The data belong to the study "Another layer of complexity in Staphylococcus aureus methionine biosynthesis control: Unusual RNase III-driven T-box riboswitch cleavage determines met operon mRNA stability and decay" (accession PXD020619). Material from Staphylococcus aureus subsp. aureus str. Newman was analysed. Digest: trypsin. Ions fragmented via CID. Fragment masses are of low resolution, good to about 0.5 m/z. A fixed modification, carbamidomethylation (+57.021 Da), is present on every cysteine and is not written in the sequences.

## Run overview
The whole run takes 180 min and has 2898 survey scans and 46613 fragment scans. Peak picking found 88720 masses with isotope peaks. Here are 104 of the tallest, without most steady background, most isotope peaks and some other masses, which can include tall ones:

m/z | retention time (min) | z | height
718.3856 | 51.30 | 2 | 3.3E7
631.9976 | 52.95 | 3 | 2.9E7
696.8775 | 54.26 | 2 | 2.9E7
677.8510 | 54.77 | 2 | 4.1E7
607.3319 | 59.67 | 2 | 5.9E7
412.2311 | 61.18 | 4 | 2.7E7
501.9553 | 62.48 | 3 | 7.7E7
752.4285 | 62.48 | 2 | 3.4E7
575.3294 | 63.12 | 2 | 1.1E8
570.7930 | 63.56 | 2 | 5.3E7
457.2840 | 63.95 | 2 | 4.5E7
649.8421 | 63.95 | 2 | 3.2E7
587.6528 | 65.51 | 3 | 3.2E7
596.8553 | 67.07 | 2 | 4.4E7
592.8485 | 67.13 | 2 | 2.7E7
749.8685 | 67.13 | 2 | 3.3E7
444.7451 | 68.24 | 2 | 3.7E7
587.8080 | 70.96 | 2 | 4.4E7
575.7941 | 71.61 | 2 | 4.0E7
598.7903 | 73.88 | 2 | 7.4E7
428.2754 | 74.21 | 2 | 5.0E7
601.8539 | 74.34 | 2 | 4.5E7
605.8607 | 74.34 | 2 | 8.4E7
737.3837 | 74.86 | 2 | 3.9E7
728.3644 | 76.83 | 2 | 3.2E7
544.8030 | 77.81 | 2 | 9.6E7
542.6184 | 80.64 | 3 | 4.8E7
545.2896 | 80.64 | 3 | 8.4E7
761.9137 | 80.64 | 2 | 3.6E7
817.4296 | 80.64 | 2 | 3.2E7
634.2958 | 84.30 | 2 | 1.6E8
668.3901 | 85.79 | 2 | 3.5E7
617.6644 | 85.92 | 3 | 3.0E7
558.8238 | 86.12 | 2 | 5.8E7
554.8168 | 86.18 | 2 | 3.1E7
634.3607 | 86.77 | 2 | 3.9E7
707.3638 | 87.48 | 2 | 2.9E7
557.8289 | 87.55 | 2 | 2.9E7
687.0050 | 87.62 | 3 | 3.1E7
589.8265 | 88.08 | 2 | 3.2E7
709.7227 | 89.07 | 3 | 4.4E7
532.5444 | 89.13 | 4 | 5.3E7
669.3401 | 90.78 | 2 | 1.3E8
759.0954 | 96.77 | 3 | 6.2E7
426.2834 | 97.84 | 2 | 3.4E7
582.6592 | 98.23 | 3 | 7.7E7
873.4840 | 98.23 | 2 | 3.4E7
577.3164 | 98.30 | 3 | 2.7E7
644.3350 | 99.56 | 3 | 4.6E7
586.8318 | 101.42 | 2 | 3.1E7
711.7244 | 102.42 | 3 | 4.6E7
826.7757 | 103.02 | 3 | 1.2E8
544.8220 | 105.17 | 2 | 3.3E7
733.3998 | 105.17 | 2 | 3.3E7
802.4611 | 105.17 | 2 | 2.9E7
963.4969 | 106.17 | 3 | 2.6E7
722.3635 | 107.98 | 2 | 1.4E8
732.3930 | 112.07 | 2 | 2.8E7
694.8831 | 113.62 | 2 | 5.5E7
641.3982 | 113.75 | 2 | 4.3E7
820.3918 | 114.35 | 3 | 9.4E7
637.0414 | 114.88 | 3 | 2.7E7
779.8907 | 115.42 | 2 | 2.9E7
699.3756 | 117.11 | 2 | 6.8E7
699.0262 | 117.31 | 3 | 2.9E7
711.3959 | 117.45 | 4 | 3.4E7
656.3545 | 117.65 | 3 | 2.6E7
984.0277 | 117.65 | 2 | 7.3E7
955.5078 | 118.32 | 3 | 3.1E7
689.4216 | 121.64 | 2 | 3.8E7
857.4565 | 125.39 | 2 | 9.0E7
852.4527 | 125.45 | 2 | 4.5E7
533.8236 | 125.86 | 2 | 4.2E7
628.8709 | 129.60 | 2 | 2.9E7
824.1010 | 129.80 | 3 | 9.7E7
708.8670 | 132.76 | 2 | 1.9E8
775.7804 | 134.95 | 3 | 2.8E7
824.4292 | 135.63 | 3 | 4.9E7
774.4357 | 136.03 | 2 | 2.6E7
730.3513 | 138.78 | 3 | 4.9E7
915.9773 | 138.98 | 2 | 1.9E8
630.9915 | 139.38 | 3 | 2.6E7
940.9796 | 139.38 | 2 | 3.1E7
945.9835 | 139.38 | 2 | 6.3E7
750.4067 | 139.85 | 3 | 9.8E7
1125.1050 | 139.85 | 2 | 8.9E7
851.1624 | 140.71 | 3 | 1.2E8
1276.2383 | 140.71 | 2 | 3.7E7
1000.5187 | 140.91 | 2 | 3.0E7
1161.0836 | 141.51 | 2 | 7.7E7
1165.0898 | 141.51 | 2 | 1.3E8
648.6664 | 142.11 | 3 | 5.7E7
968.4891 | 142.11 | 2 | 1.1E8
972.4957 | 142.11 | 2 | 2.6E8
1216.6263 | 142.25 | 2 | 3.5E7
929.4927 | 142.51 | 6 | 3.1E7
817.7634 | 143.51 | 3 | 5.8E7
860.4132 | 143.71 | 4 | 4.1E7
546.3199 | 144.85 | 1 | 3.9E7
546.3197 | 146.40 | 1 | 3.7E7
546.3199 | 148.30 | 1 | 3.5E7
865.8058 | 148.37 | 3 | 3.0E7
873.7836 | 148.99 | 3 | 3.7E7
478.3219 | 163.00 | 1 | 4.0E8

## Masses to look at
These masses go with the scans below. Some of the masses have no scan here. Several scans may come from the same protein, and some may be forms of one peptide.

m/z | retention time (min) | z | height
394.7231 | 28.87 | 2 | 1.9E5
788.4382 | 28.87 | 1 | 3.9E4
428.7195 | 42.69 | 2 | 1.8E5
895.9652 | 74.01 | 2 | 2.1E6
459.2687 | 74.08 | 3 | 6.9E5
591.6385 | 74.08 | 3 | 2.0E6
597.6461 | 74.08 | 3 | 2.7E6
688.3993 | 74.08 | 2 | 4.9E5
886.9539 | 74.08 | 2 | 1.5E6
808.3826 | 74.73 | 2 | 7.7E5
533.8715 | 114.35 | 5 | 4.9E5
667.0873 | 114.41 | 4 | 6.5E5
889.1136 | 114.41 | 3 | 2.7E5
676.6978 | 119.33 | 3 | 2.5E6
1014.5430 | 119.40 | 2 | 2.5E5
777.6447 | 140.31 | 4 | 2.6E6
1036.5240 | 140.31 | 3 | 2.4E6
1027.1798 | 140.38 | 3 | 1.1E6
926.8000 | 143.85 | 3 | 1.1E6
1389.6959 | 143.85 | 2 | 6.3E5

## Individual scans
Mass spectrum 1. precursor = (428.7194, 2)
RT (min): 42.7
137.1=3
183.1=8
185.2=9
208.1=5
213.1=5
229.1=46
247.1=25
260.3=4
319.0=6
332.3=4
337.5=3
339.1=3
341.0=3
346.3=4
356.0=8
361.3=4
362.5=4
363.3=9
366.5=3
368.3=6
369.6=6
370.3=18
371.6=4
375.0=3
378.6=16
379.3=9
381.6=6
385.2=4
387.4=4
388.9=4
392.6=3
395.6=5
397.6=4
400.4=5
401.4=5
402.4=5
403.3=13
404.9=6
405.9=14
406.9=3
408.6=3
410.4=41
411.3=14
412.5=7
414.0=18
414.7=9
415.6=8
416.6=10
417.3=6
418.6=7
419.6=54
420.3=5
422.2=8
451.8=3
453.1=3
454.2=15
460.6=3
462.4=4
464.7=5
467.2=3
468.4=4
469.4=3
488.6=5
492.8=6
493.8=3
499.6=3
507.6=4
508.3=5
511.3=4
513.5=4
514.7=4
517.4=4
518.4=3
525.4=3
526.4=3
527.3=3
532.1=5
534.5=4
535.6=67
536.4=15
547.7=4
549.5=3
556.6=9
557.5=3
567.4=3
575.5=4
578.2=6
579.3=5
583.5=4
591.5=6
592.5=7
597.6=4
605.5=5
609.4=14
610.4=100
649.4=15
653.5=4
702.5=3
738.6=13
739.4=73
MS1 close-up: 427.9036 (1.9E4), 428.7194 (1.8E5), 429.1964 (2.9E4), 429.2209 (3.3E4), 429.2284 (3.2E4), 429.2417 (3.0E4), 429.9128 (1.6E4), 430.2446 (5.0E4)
Putative peptide: AK[Label:13C(6)15N(2)]DMGVEV - 99%
Interpreted peaks: 610.4: b6, 739.4: b7, 419.6: precursor-H2O++, 247.1: y2, 370.3: b7++, 454.2: b4, 649.4: y6, 403.3: y4, 208.1: b2, 385.2: y4-H2O, 346.3: y3, 511.3: b5

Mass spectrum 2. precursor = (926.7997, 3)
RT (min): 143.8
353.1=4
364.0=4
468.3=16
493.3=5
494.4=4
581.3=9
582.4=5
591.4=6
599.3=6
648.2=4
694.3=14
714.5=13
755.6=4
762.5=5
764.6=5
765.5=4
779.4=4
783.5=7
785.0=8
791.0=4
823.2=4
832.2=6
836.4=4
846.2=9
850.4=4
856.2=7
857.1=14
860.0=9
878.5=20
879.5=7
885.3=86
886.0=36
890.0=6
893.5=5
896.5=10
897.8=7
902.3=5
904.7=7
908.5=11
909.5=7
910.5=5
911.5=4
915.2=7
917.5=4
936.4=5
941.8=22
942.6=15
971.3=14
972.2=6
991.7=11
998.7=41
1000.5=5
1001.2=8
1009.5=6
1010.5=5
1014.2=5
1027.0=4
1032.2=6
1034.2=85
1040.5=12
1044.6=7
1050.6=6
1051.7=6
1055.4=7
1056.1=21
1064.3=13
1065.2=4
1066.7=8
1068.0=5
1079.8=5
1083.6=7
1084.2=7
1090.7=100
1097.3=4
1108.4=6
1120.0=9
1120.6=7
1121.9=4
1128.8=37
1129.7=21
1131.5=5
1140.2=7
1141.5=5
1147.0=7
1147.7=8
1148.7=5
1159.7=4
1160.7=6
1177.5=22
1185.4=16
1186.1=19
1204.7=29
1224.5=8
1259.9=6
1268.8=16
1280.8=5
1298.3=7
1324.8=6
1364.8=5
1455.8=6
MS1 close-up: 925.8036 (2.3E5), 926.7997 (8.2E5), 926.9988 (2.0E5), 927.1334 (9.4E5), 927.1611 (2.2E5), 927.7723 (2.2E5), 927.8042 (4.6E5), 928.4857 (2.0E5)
Putative peptide: ELQDIIAILGMDELSDEDK[Label:13C(6)15N(2)]QTVER[Label:13C(6)15N(4)] - 99%
Interpreted peaks: 1090.7: y19++, 885.3: y15++, 1034.2: y18++, 998.7: y17++, 1204.7: y21++, 941.8: y16++, 878.5: b8-H2O, 1268.8: y22++, 468.3: b4-H2O, 857.1: y14++, 694.3: b6-H2O, 896.5: b8, 581.3: b5-H2O, 846.2: y22+++, 1066.7: b10, 1147.0: y20++, 783.5: b7, 1009.5: b9, 599.3: b5, 893.5: y7, 1010.5: b9 iso1

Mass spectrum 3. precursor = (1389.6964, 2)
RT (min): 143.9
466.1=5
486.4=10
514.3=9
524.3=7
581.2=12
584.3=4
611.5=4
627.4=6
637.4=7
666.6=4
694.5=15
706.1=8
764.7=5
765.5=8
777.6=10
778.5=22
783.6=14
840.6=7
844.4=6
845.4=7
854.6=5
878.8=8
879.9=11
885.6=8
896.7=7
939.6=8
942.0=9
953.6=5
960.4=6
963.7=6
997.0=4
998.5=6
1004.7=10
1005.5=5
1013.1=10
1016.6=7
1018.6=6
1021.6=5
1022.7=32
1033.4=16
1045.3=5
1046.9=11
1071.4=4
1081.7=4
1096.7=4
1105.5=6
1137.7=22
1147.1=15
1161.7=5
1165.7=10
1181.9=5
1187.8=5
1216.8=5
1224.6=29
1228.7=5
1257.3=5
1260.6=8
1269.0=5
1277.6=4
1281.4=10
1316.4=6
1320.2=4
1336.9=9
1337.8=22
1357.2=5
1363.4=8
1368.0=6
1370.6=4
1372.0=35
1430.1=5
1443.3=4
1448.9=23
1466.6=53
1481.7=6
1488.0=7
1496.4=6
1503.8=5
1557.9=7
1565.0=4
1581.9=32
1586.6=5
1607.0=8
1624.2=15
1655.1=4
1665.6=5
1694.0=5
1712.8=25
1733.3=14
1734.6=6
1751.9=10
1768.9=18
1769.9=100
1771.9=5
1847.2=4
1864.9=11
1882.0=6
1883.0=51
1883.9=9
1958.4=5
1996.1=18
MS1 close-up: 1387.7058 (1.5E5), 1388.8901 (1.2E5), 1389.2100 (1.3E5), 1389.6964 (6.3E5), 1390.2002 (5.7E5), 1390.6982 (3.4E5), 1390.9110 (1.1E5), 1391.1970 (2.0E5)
The same neutral mass as scan 2, in a different charge state and at about the same time. The peaks in common include scan 2's b7, b8, y15++, y16++ and y20++.
Putative peptide: ELQDIIAILGMDELSDEDK[Label:13C(6)15N(2)]QTVER[Label:13C(6)15N(4)] - 99%
Interpreted peaks: 1769.9: y15, 1466.6: y12, 1883.0: y16, 1581.9: y13, 1022.7: y8, 1224.6: y10, 1712.8: y14, 1448.9: y12-H2O, 1137.7: y9, 1337.8: y11, 778.5: y6, 1996.1: y17, 694.5: b6-H2O, 1147.1: y20++, 783.6: b7, 1751.9: y15-H2O, 1004.7: y8-H2O, 486.4: b4, 1883.9: y16 iso1, 514.3: y4, 942.0: y16++, 885.6: y15++, 765.5: b7-H2O, 896.7: b8

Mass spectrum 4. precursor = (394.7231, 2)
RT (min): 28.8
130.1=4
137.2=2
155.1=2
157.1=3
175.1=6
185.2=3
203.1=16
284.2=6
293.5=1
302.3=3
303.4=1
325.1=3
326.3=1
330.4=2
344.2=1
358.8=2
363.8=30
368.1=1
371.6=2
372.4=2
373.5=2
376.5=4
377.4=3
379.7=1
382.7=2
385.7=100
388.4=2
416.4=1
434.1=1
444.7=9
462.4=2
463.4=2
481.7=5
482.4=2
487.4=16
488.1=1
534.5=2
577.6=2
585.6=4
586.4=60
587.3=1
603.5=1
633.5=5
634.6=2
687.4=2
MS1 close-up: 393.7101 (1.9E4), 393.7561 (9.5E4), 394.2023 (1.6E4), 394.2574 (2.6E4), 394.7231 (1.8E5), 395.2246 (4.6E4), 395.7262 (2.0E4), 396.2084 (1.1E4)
Putative peptide: TTVANFK[Label:13C(6)15N(2)] - 99%
Interpreted peaks: 385.7: precursor-H2O++, 586.4: y5, 487.4: y4 or b5, 203.1: b2, 185.2: b2-H2O, 687.4: y6, 137.2: y1-H2O, 587.3: y5 iso1

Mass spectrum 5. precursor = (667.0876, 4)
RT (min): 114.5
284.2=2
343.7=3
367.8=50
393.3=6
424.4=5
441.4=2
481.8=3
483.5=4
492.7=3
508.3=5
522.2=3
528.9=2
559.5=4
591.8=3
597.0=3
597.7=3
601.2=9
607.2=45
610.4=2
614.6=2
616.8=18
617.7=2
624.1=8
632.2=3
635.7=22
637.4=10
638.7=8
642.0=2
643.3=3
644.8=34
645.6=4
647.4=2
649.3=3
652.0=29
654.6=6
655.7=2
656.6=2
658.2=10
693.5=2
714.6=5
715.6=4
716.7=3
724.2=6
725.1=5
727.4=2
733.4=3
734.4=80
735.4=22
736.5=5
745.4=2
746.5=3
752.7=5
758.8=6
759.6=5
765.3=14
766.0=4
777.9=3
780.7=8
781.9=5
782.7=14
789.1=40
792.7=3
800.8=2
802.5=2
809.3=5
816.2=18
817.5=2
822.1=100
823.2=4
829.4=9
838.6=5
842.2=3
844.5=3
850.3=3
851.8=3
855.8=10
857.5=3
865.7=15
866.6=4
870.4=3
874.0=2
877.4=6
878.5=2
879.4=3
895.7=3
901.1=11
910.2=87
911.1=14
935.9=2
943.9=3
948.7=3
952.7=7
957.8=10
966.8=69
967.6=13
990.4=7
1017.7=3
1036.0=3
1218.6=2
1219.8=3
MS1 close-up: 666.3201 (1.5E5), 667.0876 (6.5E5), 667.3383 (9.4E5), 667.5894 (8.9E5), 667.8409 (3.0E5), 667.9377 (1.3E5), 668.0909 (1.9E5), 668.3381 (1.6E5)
Putative peptide: TTVANFKDILDGKYDHIPEDAFR - 99%
Interpreted peaks: 822.1: y21+++, 910.2: b16++, 734.4: y6, 966.8: b17++, 367.8: y6++, 607.2: b16+++, 789.1: y20+++, 644.8: b17+++, 735.4: y6 iso1, 635.7: y16+++, 765.3: y19+++, 901.1: b16-H2O++, 855.8: y22+++, 637.4: y5, 829.4: y7-H2O or y14-H2O++, 990.4: b9, 393.3: y3, 877.4: b8, 508.3: y4, 878.5: b8 iso1, 1218.6: b11

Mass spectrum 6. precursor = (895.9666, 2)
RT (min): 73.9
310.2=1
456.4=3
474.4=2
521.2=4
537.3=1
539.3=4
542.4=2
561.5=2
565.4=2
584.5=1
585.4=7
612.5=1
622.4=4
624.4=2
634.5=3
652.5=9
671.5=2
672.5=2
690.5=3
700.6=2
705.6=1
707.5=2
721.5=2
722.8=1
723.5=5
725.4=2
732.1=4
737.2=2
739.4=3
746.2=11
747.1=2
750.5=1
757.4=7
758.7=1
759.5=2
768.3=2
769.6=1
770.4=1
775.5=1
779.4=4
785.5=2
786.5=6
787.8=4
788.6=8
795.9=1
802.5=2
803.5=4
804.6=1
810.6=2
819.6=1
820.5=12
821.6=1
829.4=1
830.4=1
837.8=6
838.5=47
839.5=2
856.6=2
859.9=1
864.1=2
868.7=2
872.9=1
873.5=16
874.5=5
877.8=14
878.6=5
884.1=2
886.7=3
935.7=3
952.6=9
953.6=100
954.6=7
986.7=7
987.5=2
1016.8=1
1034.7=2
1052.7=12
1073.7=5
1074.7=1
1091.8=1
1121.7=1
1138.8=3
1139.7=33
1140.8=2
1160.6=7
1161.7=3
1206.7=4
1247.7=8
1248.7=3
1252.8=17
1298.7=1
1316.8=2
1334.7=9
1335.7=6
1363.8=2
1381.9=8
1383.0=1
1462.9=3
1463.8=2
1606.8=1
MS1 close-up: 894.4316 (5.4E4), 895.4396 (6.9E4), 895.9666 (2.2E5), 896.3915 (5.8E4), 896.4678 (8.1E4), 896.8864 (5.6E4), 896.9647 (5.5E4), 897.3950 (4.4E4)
Putative peptide: DTGK[Label:13C(6)15N(2)]EISVPVGDETLGR[Label:13C(6)15N(4)] - 99%
Interpreted peaks: 953.6: y9, 838.5: b8, 1139.7: y11, 1252.8: y12, 1052.7: y10, 820.5: b8-H2O, 652.5: b6, 1381.9: y13, 954.6: y9 iso1, 757.4: y7, 585.4: y5, 1335.7: b13, 1073.7: b11-H2O, 539.3: b5, 1206.7: b12, 521.2: b5-H2O, 634.5: b6-H2O, 456.4: y4, 810.6: a8, 1140.8: y11 iso1, 821.6: b8-H2O iso1, 1383.0: y13 iso1

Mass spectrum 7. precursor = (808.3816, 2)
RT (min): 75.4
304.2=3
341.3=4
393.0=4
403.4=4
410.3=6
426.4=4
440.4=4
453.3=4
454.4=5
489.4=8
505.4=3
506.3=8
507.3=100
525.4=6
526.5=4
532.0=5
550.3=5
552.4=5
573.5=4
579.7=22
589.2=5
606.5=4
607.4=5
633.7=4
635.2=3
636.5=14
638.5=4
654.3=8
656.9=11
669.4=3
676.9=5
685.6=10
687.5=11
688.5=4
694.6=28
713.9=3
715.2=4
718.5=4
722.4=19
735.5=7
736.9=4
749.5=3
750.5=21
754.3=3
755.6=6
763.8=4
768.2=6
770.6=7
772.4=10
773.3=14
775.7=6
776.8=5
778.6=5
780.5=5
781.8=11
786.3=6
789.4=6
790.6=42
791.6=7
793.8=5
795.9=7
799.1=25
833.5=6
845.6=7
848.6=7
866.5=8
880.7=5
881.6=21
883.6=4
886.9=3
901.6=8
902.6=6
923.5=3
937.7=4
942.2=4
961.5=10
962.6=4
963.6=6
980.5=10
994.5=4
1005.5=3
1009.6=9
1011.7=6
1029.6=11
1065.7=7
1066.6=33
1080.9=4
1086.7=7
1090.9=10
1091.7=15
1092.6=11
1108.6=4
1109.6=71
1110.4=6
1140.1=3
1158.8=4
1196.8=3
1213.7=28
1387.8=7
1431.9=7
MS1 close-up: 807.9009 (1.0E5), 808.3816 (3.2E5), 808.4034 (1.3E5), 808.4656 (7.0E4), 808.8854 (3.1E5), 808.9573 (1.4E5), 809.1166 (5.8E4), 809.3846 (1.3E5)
Putative peptide: TAMVFGQMNEPPGAR[Label:13C(6)15N(4)] - 99%
Interpreted peaks: 507.3: y5, 1109.6: b10, 1066.6: y10, 1213.7: y11, 750.5: y7, 881.6: y8, 722.4: y13++, 1091.7: b10-H2O, 636.5: y6, 656.9: y12++, 980.5: b9, 1009.6: y9, 866.5: b8, 489.4: y5-H2O, 1431.9: b14, 735.5: b7, 1110.4: b10 iso1, 410.3: y4, 963.6: b9-NH3, 550.3: b5, 607.4: b6, 718.5: b7-NH3, 403.4: b4, 304.2: b3

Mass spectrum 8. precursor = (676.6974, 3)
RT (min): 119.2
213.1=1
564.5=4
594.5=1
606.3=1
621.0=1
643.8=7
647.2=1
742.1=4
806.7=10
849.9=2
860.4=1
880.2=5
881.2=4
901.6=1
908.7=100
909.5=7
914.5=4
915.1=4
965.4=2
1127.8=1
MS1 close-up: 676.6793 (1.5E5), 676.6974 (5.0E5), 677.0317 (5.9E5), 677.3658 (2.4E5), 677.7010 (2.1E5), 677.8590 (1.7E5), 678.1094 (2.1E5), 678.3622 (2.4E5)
Putative peptide: VIGFENQLPWHLPNDLK[Label:13C(6)15N(2)] - 99%
Interpreted peaks: 908.7: y15++, 806.7: y13++, 643.8: y16+++, 880.2: y14++, 742.1: y12++, 564.5: y9++, 965.4: y16++, 901.6: b8, 1127.8: y9, 594.5: y5

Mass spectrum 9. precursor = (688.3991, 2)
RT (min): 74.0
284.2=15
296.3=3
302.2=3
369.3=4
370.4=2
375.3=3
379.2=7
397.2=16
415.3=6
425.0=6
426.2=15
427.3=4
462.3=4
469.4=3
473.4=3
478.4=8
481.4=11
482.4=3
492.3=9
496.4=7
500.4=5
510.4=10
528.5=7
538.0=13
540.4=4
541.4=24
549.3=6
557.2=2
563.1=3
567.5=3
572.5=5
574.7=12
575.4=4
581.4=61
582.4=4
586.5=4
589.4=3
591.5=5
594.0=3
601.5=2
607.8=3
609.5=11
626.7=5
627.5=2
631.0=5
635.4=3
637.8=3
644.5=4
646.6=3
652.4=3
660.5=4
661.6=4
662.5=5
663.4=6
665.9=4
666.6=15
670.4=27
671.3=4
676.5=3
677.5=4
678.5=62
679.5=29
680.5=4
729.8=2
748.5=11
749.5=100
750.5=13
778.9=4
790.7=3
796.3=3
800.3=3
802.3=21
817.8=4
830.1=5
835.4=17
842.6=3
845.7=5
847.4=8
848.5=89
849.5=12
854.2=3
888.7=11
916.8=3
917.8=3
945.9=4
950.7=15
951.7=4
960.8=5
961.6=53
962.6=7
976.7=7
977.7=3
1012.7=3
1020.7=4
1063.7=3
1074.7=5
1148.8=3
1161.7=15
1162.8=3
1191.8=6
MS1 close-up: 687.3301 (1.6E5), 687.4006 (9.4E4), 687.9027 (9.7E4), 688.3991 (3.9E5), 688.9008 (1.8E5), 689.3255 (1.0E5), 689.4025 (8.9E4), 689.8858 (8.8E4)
Putative peptide: TLSILVAHDLQR[Label:13C(6)15N(4)] - 99%
Interpreted peaks: 749.5: y6, 848.5: y7, 678.5: y5, 581.4: y10++, 961.6: y8, 541.4: y4, 397.2: b4-H2O, 950.7: b9, 426.2: y3, 1161.7: y10, 284.2: b3-H2O, 750.5: y6 iso1, 538.0: y9++, 849.5: y7 iso1, 481.4: y8++, 609.5: b6-H2O, 510.4: b5-H2O, 962.6: y8 iso1, 528.5: b5, 1191.8: b11, 415.3: b4, 1074.7: y9, 500.4: a5, 951.7: b9 iso1, 427.3: y3 iso1, 1063.7: b10, 1162.8: y10 iso1, 302.2: b3

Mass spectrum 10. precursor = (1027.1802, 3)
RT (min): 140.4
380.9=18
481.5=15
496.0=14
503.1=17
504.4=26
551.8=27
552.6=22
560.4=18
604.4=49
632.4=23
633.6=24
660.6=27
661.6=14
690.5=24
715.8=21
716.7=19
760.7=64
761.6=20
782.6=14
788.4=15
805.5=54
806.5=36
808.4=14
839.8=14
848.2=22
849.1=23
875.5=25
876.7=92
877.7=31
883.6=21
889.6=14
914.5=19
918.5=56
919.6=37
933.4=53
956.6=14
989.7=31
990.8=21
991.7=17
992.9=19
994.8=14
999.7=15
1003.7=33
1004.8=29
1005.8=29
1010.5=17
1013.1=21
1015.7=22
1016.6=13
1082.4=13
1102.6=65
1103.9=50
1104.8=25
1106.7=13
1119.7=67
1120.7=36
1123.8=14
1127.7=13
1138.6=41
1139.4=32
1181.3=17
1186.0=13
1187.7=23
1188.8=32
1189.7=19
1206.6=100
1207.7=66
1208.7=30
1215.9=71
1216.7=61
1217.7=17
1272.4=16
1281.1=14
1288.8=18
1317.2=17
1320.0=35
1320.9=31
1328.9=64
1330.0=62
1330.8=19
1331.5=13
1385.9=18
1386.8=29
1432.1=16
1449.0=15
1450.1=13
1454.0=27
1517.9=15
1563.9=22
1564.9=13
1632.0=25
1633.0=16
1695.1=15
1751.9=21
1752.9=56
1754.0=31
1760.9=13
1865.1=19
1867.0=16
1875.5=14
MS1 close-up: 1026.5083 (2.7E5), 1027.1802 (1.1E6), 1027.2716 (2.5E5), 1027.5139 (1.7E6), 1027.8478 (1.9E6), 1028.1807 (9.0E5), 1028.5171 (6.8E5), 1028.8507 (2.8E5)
Putative peptide: YRELQDIIAILGMDELSDEDKQTVER - 99%
Interpreted peaks: 1206.6: y10, 876.7: y15++, 1215.9: b10, 1119.7: y9, 1207.7: y10 iso1, 1102.6: b9, 1328.9: b11, 760.7: y6, 1330.0: b11 iso1, 1216.7: b10 iso1, 918.5: b7, 805.5: b6, 933.4: y16++, 1138.6: y20++, 919.6: b7 iso1, 806.5: b6 iso1, 1120.7: y9 iso1, 1320.0: y11, 989.7: y17++, 1320.9: y11 iso1, 504.4: y4, 875.5: y7, 1632.0: b14, 690.5: b5, 632.4: y5, 848.2: y14++, 1563.9: y13, 1751.9: y15, 761.6: y6 iso1, 1865.1: y16, 1385.9: b12, 380.9: y6++, 1288.8: b22++, 503.1: y8++, 1633.0: b14 iso1, 788.4: b6-NH3, 1449.0: y12, 782.6: y13++, 1760.9: b15, 1564.9: y13 iso1, 1450.1: y12 iso1

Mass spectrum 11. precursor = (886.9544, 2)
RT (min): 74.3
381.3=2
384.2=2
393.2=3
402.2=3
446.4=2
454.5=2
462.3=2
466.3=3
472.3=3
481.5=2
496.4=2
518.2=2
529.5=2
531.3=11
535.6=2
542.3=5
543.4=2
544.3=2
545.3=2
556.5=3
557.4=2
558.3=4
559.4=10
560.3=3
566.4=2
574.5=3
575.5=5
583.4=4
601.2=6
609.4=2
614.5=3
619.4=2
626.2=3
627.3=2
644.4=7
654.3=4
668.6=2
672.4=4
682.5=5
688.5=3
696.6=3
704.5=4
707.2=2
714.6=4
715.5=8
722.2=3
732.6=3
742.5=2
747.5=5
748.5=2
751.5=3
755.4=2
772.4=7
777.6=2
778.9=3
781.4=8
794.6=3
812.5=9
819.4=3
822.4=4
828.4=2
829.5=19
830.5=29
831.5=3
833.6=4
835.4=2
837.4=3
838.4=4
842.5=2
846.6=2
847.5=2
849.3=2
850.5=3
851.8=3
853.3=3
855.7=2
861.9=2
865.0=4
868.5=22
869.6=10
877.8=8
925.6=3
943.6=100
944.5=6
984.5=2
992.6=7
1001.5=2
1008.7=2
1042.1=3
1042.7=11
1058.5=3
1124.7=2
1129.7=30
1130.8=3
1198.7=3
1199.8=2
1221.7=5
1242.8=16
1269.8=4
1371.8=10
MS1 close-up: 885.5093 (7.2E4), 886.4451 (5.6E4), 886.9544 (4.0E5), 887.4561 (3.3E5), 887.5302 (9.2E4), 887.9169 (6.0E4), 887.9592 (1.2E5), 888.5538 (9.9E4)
Putative peptide: DTGKEISVPVGDETLGR - 99%
Interpreted peaks: 943.6: y9, 1129.7: y11, 830.5: b8, 829.5: y16++ or y8-NH3, 1242.8: y12, 1042.7: y10, 531.3: b5, 1371.8: y13, 812.5: b8-H2O, 644.4: b6, 944.5: y9 iso1, 747.5: y7, 575.5: y5, 558.3: y5-NH3, 672.4: y6-H2O, 402.2: b4, 831.5: b8 iso1, 1130.8: y11 iso1, 1198.7: b12, 925.6: y9-H2O, 1008.7: b10-H2O, 748.5: y7 iso1, 446.4: y4, 846.6: y8, 1199.8: b12 iso1

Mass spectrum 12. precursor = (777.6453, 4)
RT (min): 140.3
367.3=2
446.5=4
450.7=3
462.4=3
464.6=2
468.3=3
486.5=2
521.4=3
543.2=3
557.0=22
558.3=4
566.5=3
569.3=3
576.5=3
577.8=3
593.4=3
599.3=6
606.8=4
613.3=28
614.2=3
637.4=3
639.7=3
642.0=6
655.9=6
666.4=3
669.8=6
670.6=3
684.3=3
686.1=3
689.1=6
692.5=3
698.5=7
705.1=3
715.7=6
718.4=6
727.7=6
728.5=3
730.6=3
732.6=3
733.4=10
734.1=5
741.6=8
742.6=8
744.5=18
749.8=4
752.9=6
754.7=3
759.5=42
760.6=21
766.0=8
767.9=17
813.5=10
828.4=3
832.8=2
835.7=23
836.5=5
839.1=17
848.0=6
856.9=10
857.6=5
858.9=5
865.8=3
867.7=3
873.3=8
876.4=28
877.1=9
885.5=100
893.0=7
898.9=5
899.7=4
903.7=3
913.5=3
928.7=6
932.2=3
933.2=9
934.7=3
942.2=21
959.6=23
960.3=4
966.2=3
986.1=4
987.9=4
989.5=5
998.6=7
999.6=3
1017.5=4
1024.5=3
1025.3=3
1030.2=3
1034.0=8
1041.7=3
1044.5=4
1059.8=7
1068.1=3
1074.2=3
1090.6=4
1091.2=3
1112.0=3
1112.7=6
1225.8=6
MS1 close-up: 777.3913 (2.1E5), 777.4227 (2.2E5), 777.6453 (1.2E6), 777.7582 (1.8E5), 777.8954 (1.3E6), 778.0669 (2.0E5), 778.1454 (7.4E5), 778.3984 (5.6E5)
Against scan 3, the neutral mass is about 329.17 Da heavier. The peaks in common include that scan's y15++ and y16++. Shifted by that mass: that scan's b7 to 1112.7 (b9 here), b8 to 1225.8 (b10 here).
Putative peptide: YR[Label:13C(6)15N(4)]ELQDIIAILGMDELSDEDK[Label:13C(6)15N(2)]QTVER[Label:13C(6)15N(4)] - 99%
Interpreted peaks: 885.5: y15++, 759.5: y20-H2O+++ or y20-NH3+++, 876.4: y7-NH3 or y15-H2O++, 557.0: b9++, 942.2: y16++, 856.9: y14++, 877.1: b15-H2O++ or y15-NH3++, 1225.8: b10, 1112.7: b9, 1041.7: b8

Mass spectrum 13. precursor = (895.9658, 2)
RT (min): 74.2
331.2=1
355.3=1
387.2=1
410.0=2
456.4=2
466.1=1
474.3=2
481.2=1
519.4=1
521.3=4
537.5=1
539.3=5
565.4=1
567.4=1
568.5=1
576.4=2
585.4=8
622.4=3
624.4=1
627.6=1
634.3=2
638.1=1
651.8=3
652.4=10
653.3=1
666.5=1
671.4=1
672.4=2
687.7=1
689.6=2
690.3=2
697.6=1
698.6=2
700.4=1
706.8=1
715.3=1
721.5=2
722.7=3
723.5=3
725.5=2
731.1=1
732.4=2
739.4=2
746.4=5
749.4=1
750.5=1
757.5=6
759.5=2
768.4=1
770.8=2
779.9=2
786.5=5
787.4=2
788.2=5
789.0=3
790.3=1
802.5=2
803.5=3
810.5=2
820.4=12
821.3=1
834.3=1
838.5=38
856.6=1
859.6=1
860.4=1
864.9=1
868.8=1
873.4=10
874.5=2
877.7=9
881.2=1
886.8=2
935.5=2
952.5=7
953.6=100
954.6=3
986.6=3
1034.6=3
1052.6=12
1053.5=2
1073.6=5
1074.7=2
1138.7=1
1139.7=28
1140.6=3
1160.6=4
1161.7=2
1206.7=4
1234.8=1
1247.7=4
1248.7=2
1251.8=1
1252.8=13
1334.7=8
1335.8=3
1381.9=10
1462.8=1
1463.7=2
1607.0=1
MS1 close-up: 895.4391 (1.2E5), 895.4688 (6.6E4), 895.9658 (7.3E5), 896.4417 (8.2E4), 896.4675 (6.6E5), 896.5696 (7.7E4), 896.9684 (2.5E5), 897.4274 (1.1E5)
The same precursor as scan 6 and at about the same time. The peaks in common include that scan's y4, y5, y7, y9, y10, y11, y12 and y13.
Putative peptide: DTGK[Label:13C(6)15N(2)]EISVPVGDETLGR[Label:13C(6)15N(4)] - 99%
Interpreted peaks: 953.6: y9, 838.5: b8, 1139.7: y11, 1252.8: y12, 820.4: b8-H2O, 1052.6: y10, 1381.9: y13, 652.4: b6, 585.4: y5, 757.5: y7, 788.2: y15++, 539.3: b5, 1073.6: b11-H2O, 521.3: b5-H2O, 1206.7: b12, 1140.6: y11 iso1, 954.6: y9 iso1, 759.5: y14++, 456.4: y4, 1053.5: y10 iso1, 721.5: b7-H2O, 634.3: b6-H2O, 821.3: b8-H2O iso1, 653.3: b6 iso1

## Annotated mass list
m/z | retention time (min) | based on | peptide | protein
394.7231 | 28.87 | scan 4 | TTVANFK[Label:13C(6)15N(2)] | atpD
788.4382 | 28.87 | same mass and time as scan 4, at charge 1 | TTVANFK[Label:13C(6)15N(2)] | atpD
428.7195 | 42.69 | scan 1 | AK[Label:13C(6)15N(2)]DMGVEV | atpD
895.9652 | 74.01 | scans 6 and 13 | DTGK[Label:13C(6)15N(2)]EISVPVGDETLGR[Label:13C(6)15N(4)] | atpD
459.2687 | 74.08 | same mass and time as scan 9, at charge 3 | TLSILVAHDLQR[Label:13C(6)15N(4)] | folA
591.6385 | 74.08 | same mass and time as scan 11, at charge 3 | DTGKEISVPVGDETLGR | atpD
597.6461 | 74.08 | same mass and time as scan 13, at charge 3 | DTGK[Label:13C(6)15N(2)]EISVPVGDETLGR[Label:13C(6)15N(4)] | atpD
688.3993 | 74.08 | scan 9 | TLSILVAHDLQR[Label:13C(6)15N(4)] | folA
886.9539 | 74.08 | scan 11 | DTGKEISVPVGDETLGR | atpD
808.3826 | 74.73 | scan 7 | TAMVFGQMNEPPGAR[Label:13C(6)15N(4)] | atpD
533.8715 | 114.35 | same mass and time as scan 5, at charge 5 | TTVANFKDILDGKYDHIPEDAFR | atpD
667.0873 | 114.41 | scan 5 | TTVANFKDILDGKYDHIPEDAFR | atpD
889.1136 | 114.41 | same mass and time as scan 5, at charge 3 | TTVANFKDILDGKYDHIPEDAFR | atpD
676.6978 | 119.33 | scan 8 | VIGFENQLPWHLPNDLK[Label:13C(6)15N(2)] | folA
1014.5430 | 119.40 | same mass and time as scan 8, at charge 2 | VIGFENQLPWHLPNDLK[Label:13C(6)15N(2)] | folA
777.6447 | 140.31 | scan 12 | YR[Label:13C(6)15N(4)]ELQDIIAILGMDELSDEDK[Label:13C(6)15N(2)]QTVER[Label:13C(6)15N(4)] | atpD
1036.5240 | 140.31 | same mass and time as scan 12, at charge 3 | YR[Label:13C(6)15N(4)]ELQDIIAILGMDELSDEDK[Label:13C(6)15N(2)]QTVER[Label:13C(6)15N(4)] | atpD
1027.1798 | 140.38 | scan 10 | YRELQDIIAILGMDELSDEDKQTVER | atpD
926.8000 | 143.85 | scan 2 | ELQDIIAILGMDELSDEDK[Label:13C(6)15N(2)]QTVER[Label:13C(6)15N(4)] | atpD
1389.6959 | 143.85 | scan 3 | ELQDIIAILGMDELSDEDK[Label:13C(6)15N(2)]QTVER[Label:13C(6)15N(4)] | atpD

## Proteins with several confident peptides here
- Scans 1, 2, 3, 4, 5, 6, 7, 10, 11, 12 and 13: 7 peptides of ATP synthase subunit beta (atpD, A6QIU7). These scans cover residues 75-91, 208-222, 374-399, 429-451 and 463-470 of its 470 residues.
- Scans 8 and 9: 2 peptides of Dihydrofolate reductase (folA, P0A017). These scans cover residues 2-30 of its 159 residues.